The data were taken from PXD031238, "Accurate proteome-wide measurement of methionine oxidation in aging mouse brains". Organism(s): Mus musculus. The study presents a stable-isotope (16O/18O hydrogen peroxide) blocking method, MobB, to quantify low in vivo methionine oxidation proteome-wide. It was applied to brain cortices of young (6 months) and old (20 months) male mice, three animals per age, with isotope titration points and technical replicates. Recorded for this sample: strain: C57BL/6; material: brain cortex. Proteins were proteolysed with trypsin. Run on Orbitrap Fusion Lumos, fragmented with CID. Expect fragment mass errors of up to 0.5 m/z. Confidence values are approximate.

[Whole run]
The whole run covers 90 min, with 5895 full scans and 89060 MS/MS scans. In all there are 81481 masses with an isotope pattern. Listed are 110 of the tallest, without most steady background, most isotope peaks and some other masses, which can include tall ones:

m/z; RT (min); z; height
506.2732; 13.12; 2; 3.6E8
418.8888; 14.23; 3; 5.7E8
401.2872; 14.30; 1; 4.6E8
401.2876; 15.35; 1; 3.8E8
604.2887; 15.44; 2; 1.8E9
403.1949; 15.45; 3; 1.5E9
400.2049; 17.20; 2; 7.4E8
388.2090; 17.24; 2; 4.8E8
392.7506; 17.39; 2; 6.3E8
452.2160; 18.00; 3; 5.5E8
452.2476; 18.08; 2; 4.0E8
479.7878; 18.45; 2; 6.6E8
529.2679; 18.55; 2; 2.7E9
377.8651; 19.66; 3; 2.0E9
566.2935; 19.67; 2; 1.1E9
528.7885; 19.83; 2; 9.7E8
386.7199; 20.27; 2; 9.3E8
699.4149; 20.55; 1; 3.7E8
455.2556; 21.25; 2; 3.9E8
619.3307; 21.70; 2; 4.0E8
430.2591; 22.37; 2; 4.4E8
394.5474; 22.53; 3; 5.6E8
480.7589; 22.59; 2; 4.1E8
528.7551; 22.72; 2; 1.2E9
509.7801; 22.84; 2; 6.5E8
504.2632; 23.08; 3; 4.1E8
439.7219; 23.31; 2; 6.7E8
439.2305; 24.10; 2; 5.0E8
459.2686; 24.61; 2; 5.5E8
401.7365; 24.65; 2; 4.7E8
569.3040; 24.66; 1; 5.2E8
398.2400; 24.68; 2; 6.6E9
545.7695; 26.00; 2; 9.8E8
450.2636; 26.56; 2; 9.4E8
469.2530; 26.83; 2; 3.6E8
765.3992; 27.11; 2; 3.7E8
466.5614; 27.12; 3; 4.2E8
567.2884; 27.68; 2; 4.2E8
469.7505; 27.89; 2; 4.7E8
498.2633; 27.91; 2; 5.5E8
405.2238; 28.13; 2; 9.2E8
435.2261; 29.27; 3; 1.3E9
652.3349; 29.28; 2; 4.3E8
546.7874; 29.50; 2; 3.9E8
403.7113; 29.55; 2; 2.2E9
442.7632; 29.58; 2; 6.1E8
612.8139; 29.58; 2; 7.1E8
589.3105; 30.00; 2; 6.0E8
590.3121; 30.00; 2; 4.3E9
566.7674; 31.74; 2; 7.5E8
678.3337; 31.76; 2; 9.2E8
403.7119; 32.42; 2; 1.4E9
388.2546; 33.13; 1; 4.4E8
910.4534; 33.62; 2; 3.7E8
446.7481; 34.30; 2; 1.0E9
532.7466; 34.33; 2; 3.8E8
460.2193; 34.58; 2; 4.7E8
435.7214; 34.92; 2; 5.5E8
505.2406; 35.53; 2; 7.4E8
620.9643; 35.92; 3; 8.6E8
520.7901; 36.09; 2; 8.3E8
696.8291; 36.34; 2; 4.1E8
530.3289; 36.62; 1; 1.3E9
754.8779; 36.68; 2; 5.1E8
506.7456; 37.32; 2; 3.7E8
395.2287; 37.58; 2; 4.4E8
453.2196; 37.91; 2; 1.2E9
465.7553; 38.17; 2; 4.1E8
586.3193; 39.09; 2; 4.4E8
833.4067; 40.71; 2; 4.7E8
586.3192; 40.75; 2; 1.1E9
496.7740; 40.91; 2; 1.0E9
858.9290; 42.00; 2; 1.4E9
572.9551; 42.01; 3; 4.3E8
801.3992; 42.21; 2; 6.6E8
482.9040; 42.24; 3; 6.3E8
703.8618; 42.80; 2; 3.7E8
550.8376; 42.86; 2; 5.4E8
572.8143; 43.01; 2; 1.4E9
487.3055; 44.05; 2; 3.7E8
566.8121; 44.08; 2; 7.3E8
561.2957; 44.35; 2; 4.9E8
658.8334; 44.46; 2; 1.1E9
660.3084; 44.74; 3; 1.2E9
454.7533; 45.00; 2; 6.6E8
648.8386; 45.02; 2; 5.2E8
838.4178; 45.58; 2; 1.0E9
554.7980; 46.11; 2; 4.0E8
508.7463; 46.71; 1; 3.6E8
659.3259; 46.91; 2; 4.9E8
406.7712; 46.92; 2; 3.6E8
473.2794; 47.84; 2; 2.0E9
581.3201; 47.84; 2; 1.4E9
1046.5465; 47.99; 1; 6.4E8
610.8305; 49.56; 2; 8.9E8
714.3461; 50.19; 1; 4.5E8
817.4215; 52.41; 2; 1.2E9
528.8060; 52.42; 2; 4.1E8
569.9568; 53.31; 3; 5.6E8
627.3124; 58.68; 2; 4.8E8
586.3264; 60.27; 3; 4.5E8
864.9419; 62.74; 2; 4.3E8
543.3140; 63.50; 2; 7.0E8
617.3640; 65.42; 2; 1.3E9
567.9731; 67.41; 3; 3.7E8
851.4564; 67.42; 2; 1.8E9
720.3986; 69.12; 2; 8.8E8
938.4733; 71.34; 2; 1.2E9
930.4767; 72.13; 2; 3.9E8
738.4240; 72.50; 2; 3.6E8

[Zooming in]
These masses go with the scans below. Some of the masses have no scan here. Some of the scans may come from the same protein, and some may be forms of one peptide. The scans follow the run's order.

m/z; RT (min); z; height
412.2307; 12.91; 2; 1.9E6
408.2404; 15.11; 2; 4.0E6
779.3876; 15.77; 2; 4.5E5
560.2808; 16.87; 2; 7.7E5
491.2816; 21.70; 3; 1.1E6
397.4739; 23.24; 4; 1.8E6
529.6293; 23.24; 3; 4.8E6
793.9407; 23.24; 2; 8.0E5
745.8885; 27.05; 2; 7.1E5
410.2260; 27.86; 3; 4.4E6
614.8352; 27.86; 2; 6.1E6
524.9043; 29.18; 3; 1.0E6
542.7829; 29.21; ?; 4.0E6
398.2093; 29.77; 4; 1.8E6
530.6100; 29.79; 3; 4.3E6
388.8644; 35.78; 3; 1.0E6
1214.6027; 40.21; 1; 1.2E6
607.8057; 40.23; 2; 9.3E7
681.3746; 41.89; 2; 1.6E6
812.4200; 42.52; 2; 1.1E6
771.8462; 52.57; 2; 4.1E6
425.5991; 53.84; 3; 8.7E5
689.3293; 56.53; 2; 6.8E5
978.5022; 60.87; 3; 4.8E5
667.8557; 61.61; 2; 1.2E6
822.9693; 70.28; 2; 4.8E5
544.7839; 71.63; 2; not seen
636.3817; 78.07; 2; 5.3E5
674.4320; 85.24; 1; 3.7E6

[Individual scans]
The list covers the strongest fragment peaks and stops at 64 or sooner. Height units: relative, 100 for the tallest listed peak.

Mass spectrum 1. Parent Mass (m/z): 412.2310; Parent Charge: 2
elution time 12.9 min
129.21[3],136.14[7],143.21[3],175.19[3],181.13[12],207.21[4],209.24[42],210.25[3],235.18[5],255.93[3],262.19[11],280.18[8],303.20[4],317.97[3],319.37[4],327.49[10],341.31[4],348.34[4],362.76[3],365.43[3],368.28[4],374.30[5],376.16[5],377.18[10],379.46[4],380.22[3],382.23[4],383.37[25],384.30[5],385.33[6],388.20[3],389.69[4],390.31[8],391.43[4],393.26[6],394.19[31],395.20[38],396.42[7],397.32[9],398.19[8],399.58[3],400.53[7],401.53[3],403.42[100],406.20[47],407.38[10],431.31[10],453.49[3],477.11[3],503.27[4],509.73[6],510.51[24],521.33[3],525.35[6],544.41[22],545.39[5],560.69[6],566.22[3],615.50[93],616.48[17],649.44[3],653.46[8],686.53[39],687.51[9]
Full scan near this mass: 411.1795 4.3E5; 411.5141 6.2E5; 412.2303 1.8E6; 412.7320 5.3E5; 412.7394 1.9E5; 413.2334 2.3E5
Best match: HAAIQQR
Probability correct: 0.99
Other candidates: none
Protein: Arf-GAP with coiled-coil, ANK repeat and PH domain-containing protein (Acap3, Q6NXL5)
Labelled peaks: 175.19 y1; 181.13 a2; 209.24 b2; 262.19 b3-H2O; 280.18 b3; 303.20 y2; 393.26 b4; 403.42 precursor-H2O++; 431.31 y3; 503.27 b5-H2O; 521.33 b5; 544.41 y4; 545.39 y4 M+1; 615.50 y5; 616.48 y5 M+1; 649.44 b6; 686.53 y6; 687.51 y6 M+1

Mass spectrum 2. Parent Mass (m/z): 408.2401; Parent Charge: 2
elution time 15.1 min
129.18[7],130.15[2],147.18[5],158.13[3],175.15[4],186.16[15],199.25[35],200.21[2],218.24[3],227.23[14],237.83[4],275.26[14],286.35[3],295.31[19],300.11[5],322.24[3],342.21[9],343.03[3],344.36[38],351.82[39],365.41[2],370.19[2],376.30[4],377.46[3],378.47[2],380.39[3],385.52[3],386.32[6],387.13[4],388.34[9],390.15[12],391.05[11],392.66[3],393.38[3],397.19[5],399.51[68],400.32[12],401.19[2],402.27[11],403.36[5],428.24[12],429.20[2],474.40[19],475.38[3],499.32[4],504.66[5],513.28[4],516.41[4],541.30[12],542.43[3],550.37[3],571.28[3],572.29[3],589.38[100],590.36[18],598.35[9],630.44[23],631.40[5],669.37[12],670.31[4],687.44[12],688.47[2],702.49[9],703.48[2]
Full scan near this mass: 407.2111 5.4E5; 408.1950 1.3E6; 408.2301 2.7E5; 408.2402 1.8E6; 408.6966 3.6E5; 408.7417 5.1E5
Best match: ILDGNKR
Probability correct: 0.98
Other candidates: none
Protein: Transportin-2 (Tnpo2, Q99LG2)
Labelled peaks: 158.13 y1-NH3; 175.15 y1; 199.25 a2; 227.23 b2; 295.31 y5++; 342.21 b3; 351.82 y6++; 399.51 precursor-H2O++; 474.40 y4; 475.38 y4 M+1; 513.28 b5; 571.28 y5-H2O; 589.38 y5; 590.36 y5 M+1; 702.49 y6; 703.48 y6 M+1

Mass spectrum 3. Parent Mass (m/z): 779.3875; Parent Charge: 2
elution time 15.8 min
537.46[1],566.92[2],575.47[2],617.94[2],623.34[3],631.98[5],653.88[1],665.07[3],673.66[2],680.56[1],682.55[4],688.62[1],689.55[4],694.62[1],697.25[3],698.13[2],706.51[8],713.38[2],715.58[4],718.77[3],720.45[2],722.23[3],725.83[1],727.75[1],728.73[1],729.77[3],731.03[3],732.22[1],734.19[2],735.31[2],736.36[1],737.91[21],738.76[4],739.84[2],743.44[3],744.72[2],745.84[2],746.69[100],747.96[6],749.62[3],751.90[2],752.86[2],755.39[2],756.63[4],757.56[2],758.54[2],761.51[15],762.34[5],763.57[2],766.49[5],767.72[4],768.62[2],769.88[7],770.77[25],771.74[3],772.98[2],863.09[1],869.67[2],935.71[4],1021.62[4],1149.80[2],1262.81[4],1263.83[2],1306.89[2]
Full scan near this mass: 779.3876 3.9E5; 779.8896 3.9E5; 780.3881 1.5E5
Best match: no peptide assigned

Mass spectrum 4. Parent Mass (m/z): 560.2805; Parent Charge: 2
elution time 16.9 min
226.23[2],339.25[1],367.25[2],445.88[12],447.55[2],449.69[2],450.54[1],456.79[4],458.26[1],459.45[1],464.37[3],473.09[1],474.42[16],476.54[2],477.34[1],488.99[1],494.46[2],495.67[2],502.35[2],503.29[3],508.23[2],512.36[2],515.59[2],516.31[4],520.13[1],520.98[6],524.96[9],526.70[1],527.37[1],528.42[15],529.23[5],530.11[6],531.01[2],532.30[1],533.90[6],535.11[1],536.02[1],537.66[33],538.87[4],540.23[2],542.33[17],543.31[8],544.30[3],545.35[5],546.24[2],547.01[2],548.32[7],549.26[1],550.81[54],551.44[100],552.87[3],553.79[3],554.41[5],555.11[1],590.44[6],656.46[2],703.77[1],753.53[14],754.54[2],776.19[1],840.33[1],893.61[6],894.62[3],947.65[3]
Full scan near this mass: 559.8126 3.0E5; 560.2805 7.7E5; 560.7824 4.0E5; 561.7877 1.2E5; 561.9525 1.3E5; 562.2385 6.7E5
Best match: ATGHYNTISR
Probability correct: 0.99
Other candidates: none
Protein: Regulating synaptic membrane exocytosis protein 2 (Rims2, Q9EQZ7)
Labelled peaks: 367.25 b4; 445.88 y7++; 474.42 y8++; 502.35 a5; 524.96 y9++; 551.44 precursor-H2O++; 590.44 y5; 753.53 y6; 754.54 y6 M+1; 947.65 y8

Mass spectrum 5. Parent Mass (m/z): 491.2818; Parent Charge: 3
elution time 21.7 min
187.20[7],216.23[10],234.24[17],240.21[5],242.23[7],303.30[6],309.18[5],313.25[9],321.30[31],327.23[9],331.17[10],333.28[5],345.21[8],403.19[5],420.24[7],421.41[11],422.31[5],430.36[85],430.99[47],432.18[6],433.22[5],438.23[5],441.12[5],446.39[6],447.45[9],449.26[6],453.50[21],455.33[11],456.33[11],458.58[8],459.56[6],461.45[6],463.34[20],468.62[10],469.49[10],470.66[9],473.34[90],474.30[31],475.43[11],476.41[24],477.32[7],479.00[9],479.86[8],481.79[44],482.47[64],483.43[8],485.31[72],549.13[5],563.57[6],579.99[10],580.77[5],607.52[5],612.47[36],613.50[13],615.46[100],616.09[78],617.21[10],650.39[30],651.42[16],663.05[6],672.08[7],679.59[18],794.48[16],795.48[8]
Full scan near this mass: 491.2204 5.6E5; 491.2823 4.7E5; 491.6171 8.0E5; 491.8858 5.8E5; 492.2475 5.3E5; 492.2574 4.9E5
Best match: IKALADEREAVQK via the M+1 peak
Probability correct: 0.95
Other candidates: none
Protein: Spectrin beta chain, non-erythrocytic 1 (Sptbn1, Q62261)
Labelled peaks: 242.23 b2; 313.25 b3; 421.41 y7-H2O++; 430.36 y7++; 449.26 b8++; 453.50 y12+++; 485.31 precursor-H2O+++; 579.99 y10++; 612.47 b6; 613.50 b6 M+1; 615.46 y11++; 663.05 b12++; 679.59 y12++

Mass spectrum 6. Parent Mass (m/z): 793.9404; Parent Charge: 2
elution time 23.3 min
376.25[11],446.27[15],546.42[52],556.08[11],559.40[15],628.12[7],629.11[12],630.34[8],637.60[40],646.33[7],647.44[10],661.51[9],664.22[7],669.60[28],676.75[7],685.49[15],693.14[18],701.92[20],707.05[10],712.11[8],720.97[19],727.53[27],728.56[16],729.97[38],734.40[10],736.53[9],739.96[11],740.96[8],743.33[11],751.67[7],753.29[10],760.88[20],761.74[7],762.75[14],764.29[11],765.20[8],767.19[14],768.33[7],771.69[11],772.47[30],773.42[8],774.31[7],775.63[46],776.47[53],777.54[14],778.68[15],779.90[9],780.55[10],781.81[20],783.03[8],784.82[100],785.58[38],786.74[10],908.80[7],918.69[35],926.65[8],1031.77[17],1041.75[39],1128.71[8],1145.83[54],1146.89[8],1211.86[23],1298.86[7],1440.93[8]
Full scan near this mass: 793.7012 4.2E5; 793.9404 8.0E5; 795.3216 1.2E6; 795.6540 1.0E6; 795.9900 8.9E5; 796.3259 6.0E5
Best match: AIEKNLKEDGISAAK
Probability correct: 0.99
Other candidates: none
Protein: Guanine nucleotide-binding protein G(o) subunit alpha (Gnao1, P18872)
Labelled peaks: 376.25 y4; 546.42 y6; 637.60 y12++; 661.51 y7; 669.60 b6; 780.55 b7-NH3; 784.82 precursor-H2O++; 908.80 b8-H2O; 918.69 y9; 926.65 b8; 1031.77 y10; 1041.75 b9; 1128.71 y11-NH3; 1145.83 y11; 1146.89 y11 M+1; 1211.86 b11; 1298.86 b12; 1440.93 b14

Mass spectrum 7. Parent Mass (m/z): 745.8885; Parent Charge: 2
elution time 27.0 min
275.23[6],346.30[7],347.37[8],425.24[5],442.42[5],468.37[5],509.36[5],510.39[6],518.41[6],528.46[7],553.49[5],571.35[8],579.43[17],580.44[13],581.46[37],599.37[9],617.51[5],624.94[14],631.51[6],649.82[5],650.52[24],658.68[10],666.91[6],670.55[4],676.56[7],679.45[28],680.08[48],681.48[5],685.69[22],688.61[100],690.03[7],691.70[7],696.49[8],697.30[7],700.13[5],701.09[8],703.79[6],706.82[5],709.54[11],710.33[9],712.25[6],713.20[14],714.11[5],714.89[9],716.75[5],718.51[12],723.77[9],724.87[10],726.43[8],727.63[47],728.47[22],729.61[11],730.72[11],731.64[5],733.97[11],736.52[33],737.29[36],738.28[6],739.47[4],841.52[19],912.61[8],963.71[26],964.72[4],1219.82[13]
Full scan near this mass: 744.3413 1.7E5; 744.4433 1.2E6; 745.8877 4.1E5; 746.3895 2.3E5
Best match: DQQRPSEAPPIPR
Probability correct: 0.99
Other candidates: none
Protein: Ras and Rab interactor 1 (Rin1, Q921Q7)
Labelled peaks: 510.39 b4-H2O; 528.46 b4; 579.43 y5; 650.52 y6; 688.61 y12++; 712.25 b6; 737.29 precursor-H2O++; 841.52 b7; 912.61 b8; 963.71 y9; 964.72 y9 M+1; 1219.82 b11

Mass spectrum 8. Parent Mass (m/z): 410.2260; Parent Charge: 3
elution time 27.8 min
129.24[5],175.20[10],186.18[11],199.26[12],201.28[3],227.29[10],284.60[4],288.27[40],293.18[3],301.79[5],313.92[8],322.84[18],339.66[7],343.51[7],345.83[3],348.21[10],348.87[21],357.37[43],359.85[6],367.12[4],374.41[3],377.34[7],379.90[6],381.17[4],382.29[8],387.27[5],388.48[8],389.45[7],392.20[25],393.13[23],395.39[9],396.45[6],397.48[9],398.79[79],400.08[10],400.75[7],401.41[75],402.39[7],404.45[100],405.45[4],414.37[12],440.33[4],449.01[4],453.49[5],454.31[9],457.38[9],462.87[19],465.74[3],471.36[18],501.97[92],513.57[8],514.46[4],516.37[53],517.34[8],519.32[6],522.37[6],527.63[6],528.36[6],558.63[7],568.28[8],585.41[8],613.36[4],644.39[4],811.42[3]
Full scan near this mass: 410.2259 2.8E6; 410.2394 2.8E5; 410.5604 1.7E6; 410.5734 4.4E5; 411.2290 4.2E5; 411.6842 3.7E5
Best match: GKLDGNQDLIR
Probability correct: 0.99
Other candidates: none
Protein: Isocitrate dehydrogenase [NADP], mitochondrial (Idh2, P54071)
Labelled peaks: 175.20 y1; 186.18 b2; 227.29 b5-H2O++; 288.27 y2; 293.18 b6++; 322.84 y5++; 348.21 b7-H2O++; 357.37 b7++; 379.90 y6++; 401.41 y3; 402.39 y3 M+1; 404.45 precursor-H2O+++; 414.37 b4; 454.31 b5-NH3; 471.36 b5; 516.37 y4; 517.34 y4 M+1; 522.37 y9++; 585.41 b6; 644.39 y5; 811.42 b8-NH3

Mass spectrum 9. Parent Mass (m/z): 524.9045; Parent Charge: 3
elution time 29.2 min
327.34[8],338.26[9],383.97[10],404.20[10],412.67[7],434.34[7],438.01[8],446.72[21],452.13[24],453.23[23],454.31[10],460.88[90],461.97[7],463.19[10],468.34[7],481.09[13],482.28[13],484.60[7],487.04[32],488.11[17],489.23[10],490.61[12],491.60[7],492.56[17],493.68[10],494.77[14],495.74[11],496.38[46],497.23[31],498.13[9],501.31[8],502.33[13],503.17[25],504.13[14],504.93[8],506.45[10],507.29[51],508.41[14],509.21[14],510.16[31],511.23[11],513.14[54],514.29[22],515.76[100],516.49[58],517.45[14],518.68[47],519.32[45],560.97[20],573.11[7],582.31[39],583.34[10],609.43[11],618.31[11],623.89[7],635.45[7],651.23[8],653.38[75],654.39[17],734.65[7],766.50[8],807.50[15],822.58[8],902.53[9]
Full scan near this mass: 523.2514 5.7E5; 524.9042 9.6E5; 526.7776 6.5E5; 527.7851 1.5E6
Best match: QHAYSM(ox)ALAEDYR via the M+2 peak
Probability correct: 0.98
Other candidates: none
Protein: Synapsin-3 (Syn3, Q8JZP2)
Labelled peaks: 327.34 y5++; 338.26 y2; 383.97 y6++; 482.28 b4-H2O; 518.68 precursor-H2O+++; 582.31 y4; 583.34 y4 M+1; 635.45 y5-H2O; 653.38 y5; 654.39 y5 M+1; 766.50 y6

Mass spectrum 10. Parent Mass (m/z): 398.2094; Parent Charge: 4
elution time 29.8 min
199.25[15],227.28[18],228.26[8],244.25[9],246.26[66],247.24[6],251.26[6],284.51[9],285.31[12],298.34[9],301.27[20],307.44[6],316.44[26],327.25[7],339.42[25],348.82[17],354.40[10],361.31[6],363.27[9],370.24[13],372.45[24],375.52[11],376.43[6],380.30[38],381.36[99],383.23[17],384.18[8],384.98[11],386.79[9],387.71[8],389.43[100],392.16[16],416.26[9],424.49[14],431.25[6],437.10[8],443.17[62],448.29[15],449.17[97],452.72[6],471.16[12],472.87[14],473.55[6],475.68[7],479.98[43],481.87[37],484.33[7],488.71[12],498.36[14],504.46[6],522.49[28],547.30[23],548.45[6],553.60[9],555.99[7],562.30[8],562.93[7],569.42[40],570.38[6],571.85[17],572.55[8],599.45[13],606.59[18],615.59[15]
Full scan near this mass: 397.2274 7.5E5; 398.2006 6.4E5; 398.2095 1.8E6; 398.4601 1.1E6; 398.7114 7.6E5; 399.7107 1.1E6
Best match: FSTDKDHLVVSDVK
Probability correct: 0.99
Other candidates: none
Protein: Neuronal cell adhesion molecule (Nrcam, Q810U4)
Labelled peaks: 246.26 y2; 361.31 y3; 380.30 y7++; 416.26 b7++; 431.25 y4-NH3; 448.29 y4; 449.17 y8++ or b12+++; 472.87 b8++; 481.87 y13+++; 522.49 b9++; 547.30 y5; 548.45 y5 M+1; 571.85 b10++; 615.59 b11++

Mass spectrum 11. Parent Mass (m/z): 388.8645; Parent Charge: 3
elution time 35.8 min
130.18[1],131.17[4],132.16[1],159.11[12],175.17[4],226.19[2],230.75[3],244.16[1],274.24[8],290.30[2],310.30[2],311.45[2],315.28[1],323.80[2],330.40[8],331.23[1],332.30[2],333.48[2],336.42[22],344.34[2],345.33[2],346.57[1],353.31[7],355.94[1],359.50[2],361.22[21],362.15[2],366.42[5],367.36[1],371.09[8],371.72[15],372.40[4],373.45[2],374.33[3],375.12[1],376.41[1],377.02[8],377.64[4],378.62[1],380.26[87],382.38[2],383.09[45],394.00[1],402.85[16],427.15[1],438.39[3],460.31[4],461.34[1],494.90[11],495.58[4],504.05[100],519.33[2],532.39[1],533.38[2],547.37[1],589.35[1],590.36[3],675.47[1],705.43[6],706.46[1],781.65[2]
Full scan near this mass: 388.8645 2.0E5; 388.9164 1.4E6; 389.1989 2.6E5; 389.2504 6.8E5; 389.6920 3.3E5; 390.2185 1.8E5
Best match: KNFEWVADR
Probability correct: 0.99
Other candidates: none
Protein: Bifunctional phosphoribosylaminoimidazole carboxylase/phosphoribosylaminoimidazole succinocarboxamide synthetase (Paics, Q9DCL9)
Labelled peaks: 159.11 Imm-W; 175.17 y1; 230.75 y4++; 290.30 y2; 353.31 b5++; 361.22 y3; 362.15 y3 M+1; 383.09 precursor-H2O+++; 402.85 b6++; 438.39 b7++; 460.31 y4; 461.34 y4 M+1; 519.33 b4; 705.43 b5; 706.46 b5 M+1

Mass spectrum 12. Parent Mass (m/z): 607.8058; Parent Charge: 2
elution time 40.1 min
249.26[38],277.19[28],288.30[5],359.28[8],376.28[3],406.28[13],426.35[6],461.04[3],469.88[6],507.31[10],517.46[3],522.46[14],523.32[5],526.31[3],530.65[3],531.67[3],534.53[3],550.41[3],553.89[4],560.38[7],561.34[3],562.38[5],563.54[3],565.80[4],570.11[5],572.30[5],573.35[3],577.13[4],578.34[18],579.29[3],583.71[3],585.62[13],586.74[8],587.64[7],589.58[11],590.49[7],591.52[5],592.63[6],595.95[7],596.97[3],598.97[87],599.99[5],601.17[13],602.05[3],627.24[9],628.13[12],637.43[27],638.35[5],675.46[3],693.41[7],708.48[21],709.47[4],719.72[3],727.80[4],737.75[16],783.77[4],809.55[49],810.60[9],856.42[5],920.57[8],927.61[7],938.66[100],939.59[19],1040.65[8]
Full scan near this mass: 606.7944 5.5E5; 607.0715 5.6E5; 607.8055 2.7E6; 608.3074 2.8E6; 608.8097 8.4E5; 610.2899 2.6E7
Best match: YLETADYAIR
Probability correct: 0.99
Other candidates: none
Protein: AP-2 complex subunit alpha-1 (Ap2a1, P17426)
Labelled peaks: 249.26 a2; 277.19 b2; 288.30 y2; 359.28 y3; 406.28 b3; 507.31 b4; 522.46 y4; 523.32 y4 M+1; 550.41 a5; 560.38 b5-H2O; 561.34 b5-H2O M+1; 578.34 b5; 579.29 b5 M+1; 598.97 precursor-H2O++; 637.43 y5; 638.35 y5 M+1; 675.46 b6-H2O; 693.41 b6; 708.48 y6; 709.47 y6 M+1; 809.55 y7; 810.60 y7 M+1; 856.42 b7; 920.57 y8-H2O; 927.61 b8; 938.66 y8; 939.59 y8 M+1; 1040.65 b9

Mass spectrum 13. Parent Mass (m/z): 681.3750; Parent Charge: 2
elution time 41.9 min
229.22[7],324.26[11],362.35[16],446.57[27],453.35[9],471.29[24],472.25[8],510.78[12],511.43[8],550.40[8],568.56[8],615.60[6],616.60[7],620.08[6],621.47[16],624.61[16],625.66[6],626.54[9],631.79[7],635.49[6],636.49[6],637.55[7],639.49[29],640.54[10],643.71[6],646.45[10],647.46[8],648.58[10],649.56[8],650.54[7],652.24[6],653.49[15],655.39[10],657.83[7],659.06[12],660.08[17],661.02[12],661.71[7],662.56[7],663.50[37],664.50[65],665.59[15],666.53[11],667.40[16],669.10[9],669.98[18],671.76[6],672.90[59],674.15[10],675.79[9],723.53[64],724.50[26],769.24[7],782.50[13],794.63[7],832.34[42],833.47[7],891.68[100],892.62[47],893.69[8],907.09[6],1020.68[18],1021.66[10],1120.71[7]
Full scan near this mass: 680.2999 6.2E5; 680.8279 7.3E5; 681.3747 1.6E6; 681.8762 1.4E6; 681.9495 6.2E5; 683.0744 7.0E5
Best match: ELVEPAPPGPLSR
Probability correct: 0.99
Other candidates: none
Protein: Ankyrin repeat domain-containing protein 34B (Ankrd34b, Q3UUF8)
Labelled peaks: 324.26 b3-H2O; 362.35 y7++; 446.57 y9++; 453.35 b4-H2O; 471.29 b4; 550.40 b5-H2O; 621.47 b6-H2O; 626.54 y6; 639.49 b6; 640.54 b6 M+1; 723.53 y7; 724.50 y7 M+1; 794.63 y8; 891.68 y9; 892.62 y9 M+1; 1020.68 y10; 1021.66 y10 M+1

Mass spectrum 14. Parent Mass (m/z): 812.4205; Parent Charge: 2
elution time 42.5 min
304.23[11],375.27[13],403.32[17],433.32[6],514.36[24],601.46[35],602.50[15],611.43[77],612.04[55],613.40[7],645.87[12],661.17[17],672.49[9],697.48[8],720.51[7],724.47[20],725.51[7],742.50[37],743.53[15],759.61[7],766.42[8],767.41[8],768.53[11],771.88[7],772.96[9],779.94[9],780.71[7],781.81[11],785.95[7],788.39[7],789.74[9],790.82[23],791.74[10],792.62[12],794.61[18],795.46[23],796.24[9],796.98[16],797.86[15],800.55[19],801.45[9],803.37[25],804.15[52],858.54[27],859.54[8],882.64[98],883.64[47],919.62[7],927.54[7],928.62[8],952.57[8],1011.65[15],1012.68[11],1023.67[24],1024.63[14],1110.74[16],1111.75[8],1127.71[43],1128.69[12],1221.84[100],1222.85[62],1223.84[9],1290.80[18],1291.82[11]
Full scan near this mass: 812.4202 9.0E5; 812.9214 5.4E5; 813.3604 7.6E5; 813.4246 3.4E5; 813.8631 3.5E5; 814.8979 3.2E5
Best match: TSDVPLEPLASPNQR
Probability correct: 0.99
Other candidates: none
Protein: Family with sequence similarity 171, member A1 (Fam171a1, A2ATK9)
Labelled peaks: 304.23 b3; 375.27 a4; 403.32 b4; 514.36 y4; 601.46 y5; 602.50 y5 M+1; 611.43 y11++; 613.40 b6; 661.17 y12++; 672.49 y6; 724.47 b7-H2O; 742.50 b7; 743.53 b7 M+1; 768.53 y7-NH3; 803.37 precursor-H2O++; 882.64 y8; 883.64 y8 M+1; 952.57 b9; 1011.65 y9; 1012.68 y9 M+1; 1023.67 b10; 1024.63 b10 M+1; 1110.74 b11; 1111.75 b11 M+1; 1221.84 y11; 1222.85 y11 M+1

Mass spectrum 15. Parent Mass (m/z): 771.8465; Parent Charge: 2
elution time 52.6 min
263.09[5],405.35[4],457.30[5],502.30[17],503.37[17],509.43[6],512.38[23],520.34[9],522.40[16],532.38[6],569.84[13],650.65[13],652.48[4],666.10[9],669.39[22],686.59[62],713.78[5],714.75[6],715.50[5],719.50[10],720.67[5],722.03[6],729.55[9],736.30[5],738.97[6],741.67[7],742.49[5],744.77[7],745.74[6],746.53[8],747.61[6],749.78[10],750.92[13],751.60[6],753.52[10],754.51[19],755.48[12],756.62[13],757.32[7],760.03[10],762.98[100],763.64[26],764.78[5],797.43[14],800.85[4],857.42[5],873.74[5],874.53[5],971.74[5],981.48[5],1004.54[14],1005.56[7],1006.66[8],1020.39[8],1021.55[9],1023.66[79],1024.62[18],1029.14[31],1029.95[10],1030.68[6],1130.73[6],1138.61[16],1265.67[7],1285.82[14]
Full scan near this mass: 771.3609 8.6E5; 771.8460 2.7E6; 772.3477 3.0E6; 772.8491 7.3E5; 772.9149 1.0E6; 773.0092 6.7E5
Best match: QEFDPEQFNFNK
Probability correct: 0.99
Other candidates: none
Protein: GDP-D-glucose phosphorylase 1 (Gdpgp1, Q3TLS3)
Labelled peaks: 405.35 b3; 502.30 b4-H2O; 512.38 y8++; 520.34 b4; 522.40 y4; 569.84 y9++; 652.48 y5-NH3; 669.39 y5; 746.53 b6; 762.98 precursor-H2O++; 797.43 y6; 857.42 b7-NH3; 1004.54 b8-NH3; 1006.66 y8-NH3; 1021.55 b8; 1023.66 y8; 1024.62 y8 M+1; 1138.61 y9; 1265.67 b10-NH3; 1285.82 y10

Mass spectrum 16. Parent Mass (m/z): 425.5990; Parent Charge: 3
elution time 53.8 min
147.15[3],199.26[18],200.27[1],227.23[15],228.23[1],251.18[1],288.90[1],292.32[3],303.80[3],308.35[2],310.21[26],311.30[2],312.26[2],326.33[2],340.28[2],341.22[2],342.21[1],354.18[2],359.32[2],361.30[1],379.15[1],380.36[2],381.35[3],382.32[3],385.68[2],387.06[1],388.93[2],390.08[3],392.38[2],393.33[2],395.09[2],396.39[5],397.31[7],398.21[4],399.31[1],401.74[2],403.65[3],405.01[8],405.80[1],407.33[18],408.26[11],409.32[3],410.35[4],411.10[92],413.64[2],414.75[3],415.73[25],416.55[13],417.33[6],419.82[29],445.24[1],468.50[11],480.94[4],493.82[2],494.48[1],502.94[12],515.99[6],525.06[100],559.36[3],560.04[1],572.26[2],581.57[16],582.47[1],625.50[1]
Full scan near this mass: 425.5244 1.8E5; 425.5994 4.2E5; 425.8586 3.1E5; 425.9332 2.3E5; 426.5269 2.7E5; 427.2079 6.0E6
Best match: LLLYREQLVK
Probability correct: 0.90
Other candidates: none
Labelled peaks: 147.15 y1; 199.26 a2; 227.23 b2; 419.82 precursor-H2O+++; 468.50 y7++; 525.06 y8++; 581.57 y9++

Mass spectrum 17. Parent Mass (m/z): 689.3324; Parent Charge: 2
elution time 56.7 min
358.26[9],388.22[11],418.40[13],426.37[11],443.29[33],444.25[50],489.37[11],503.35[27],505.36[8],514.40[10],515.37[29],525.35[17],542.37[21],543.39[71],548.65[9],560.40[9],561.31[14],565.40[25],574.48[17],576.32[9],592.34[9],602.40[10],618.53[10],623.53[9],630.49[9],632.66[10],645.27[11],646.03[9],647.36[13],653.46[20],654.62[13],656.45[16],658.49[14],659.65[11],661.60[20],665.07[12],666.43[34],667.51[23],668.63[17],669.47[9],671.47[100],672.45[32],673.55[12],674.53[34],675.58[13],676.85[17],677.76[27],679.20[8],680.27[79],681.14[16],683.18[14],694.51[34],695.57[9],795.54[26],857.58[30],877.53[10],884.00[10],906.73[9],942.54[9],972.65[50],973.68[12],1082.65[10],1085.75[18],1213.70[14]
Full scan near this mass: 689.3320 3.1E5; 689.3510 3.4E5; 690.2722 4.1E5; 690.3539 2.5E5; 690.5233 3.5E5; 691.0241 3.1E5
Best match: EYIDYEFSALK
Probability correct: 0.99
Other candidates: none
Protein: 5'-3' exoribonuclease 1 (Xrn1, P97789)
Labelled peaks: 388.22 b3-H2O; 418.40 y4; 503.35 b4-H2O; 543.39 y9++; 565.40 y5; 666.43 b5-H2O; 680.27 precursor-H2O++; 694.51 y6; 695.57 y6 M+1; 857.58 y7; 942.54 b7-H2O; 972.65 y8; 973.68 y8 M+1; 1085.75 y9; 1213.70 b10-H2O

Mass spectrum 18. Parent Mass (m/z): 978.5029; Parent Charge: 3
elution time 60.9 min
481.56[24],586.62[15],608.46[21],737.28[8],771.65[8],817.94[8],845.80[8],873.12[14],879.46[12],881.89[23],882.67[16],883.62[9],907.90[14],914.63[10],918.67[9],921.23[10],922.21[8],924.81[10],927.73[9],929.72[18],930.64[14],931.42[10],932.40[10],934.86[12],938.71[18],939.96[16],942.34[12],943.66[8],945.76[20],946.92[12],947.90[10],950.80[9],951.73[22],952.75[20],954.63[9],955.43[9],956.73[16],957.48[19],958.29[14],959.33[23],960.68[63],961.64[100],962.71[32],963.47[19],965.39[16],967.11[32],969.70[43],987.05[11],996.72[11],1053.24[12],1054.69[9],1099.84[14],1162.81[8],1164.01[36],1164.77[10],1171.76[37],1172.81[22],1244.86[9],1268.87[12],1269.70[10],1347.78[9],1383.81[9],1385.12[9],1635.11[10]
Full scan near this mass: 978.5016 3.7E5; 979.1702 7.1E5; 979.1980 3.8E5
Best match: SLSKPQEILTFDFQQPIPQQPM(ox)QSK via the M+2 peak
Probability correct: 0.70
Other candidates: none
Protein: Protein arginine N-methyltransferase 7 (Prmt7, Q922X9), if the peptide is right
Labelled peaks: 817.94 b14++; 873.12 b15-H2O++; 881.89 b15++; 942.34 y8-NH3; 959.33 y8; 987.05 b17++; 996.72 b9; 1099.84 b19++; 1164.01 b20++; 1244.86 b11

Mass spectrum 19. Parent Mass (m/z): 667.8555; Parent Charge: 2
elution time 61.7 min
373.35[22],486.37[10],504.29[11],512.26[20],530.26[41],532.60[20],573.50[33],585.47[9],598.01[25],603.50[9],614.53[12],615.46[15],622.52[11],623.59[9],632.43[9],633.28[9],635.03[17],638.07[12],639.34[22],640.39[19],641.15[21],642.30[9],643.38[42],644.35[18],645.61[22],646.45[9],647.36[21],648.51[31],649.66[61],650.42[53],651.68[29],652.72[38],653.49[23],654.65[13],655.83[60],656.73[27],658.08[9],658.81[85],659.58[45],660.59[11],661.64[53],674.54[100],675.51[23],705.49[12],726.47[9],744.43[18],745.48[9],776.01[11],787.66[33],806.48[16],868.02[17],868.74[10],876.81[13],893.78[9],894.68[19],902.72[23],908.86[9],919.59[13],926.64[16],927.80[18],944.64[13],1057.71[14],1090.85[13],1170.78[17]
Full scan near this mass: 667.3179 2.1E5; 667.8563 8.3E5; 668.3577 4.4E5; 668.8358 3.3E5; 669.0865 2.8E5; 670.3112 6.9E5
Best match: EDSTDITSILLK
Probability correct: 0.99
Other candidates: none
Protein: E3 ubiquitin-protein ligase HACE1 (Hace1, Q3U0D9)
Labelled peaks: 373.35 y3; 486.37 y4; 530.26 b5-H2O; 573.50 y5; 603.50 y11++; 643.38 b6-H2O; 644.35 b6-H2O M+1; 658.81 precursor-H2O++; 674.54 y6; 675.51 y6 M+1; 744.43 b7-H2O; 745.48 b7-H2O M+1; 787.66 y7; 902.72 y8; 1090.85 y10; 1170.78 b11-H2O

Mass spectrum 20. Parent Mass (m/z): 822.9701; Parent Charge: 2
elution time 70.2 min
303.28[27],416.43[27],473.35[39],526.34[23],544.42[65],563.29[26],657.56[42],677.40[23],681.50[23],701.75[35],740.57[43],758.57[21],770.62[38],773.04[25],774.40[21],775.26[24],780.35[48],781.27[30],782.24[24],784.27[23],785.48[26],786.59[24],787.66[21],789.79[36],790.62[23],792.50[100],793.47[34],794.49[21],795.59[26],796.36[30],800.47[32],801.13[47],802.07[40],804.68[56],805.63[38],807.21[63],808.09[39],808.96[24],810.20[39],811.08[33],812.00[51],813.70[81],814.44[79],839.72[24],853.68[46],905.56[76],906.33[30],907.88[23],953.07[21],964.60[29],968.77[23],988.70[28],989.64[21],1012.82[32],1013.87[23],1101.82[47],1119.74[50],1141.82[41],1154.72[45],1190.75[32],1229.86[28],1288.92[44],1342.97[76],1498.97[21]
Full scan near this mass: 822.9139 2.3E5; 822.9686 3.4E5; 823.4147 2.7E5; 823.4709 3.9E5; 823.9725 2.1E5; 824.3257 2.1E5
Best match: SGVLFENQLLQIGVK
Probability correct: 0.99
Other candidates: none
Protein: AP-2 complex subunit alpha-1 (Ap2a1, P17426)
Labelled peaks: 303.28 y3; 416.43 y4; 544.42 y5; 657.56 y6; 701.75 y12++; 770.62 y7; 814.44 precursor-H2O++; 988.70 b9; 989.64 b9 M+1; 1012.82 y9; 1013.87 y9 M+1; 1101.82 b10; 1141.82 y10; 1229.86 b11; 1288.92 y11; 1342.97 b12; 1498.97 b14

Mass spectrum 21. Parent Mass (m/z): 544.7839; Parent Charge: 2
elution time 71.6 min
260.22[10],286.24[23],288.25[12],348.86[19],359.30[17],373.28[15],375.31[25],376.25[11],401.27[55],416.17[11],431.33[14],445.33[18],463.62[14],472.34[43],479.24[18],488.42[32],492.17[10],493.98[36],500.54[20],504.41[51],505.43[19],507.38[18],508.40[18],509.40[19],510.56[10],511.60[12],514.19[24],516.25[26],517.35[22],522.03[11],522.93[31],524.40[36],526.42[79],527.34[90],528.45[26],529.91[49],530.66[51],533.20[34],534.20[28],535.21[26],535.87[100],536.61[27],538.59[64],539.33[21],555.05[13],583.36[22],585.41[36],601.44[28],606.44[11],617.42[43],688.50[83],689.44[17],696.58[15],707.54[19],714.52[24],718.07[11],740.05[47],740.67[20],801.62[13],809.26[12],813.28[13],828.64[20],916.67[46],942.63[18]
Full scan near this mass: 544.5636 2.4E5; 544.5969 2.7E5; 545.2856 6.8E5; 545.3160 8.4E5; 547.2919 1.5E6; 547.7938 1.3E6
Best match: (pyro)-QFAAALEDLK
Probability correct: 0.99
Other candidates: none
Protein: Protein TANC2 (Tanc2, A2A690)
Labelled peaks: 260.22 y2; 373.28 a4; 375.31 y3; 401.27 b4; 472.34 b5; 504.41 y4; 505.43 y4 M+1; 535.87 precursor-H2O++; 585.41 b6; 617.42 y5; 688.50 y6; 689.44 y6 M+1; 714.52 b7; 942.63 b9

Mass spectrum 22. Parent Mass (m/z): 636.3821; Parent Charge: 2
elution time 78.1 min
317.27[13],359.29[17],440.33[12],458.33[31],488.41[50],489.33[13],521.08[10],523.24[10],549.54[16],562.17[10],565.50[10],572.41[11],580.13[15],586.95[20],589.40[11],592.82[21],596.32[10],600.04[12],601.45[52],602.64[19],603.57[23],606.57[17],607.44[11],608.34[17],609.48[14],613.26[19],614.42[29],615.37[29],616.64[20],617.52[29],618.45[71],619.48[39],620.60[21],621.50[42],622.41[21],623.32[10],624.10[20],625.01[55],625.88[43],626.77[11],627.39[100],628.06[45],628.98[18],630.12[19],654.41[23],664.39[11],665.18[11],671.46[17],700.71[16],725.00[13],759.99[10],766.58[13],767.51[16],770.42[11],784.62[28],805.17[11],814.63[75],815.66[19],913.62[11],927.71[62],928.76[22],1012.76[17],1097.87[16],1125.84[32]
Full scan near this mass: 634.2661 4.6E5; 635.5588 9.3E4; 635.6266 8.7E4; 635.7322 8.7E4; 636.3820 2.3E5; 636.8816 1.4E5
Best match: SSGLLNVLEVLK
Probability correct: 0.99
Other candidates: none
Protein: Guanine deaminase (Gda, Q9R111)
Labelled peaks: 317.27 a4; 359.29 y3; 440.33 b5-H2O; 458.33 b5; 488.41 y4; 489.33 y4 M+1; 521.08 y9++; 549.54 y10++; 572.41 b6; 601.45 y5; 602.64 y5 M+1; 627.39 precursor-H2O++; 654.41 b7-NH3; 671.46 b7; 700.71 y6; 766.58 b8-H2O; 767.51 b8-NH3; 784.62 b8; 814.63 y7; 815.66 y7 M+1; 913.62 b9; 927.71 y8; 928.76 y8 M+1; 1012.76 b10; 1097.87 y10; 1125.84 b11

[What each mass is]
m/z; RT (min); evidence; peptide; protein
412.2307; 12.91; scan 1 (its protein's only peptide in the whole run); HAAIQQR; Acap3 (rests on one peptide)
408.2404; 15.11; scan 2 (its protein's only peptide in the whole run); ILDGNKR; Tnpo2 (rests on one peptide)
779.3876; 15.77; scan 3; unknown; -
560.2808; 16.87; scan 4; ATGHYNTISR; Rims2
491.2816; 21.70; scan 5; IKALADEREAVQK via the M+1 peak; Sptbn1
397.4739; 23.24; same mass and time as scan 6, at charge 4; AIEKNLKEDGISAAK; Gnao1
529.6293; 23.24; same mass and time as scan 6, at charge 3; AIEKNLKEDGISAAK; Gnao1
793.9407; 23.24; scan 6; AIEKNLKEDGISAAK; Gnao1
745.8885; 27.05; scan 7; DQQRPSEAPPIPR; Rin1
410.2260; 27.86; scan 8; GKLDGNQDLIR; Idh2
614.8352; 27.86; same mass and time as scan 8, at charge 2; GKLDGNQDLIR; Idh2
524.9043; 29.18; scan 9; QHAYSM(ox)ALAEDYR via the M+2 peak; Syn3
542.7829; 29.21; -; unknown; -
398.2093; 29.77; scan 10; FSTDKDHLVVSDVK; Nrcam
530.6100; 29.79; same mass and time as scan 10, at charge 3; FSTDKDHLVVSDVK; Nrcam
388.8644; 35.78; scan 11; KNFEWVADR; Paics
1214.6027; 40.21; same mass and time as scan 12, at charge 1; YLETADYAIR; Ap2a1
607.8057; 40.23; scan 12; YLETADYAIR; Ap2a1
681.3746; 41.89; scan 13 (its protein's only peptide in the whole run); ELVEPAPPGPLSR; Ankrd34b (rests on one peptide)
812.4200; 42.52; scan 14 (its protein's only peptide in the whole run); TSDVPLEPLASPNQR; Fam171a1 (rests on one peptide)
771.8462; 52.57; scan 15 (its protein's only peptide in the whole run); QEFDPEQFNFNK; Gdpgp1 (rests on one peptide)
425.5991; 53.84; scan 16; LLLYREQLVK; -
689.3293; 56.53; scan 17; EYIDYEFSALK; Xrn1
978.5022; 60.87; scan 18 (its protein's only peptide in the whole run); SLSKPQEILTFDFQQPIPQQPM(ox)QSK via the M+2 peak (uncertain); Prmt7, if the peptide is right (rests on one peptide)
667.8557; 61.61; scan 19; EDSTDITSILLK; Hace1
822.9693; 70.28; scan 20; SGVLFENQLLQIGVK; Ap2a1
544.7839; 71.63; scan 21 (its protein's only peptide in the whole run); (pyro)-QFAAALEDLK; Tanc2 (rests on one peptide)
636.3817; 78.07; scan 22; SSGLLNVLEVLK; Gda
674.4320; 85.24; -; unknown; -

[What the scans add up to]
- Scans 12 and 20: 2 peptides of AP-2 complex subunit alpha-1 (Ap2a1, P17426). These scans cover residues 412-421 and 752-766 of its 977 residues.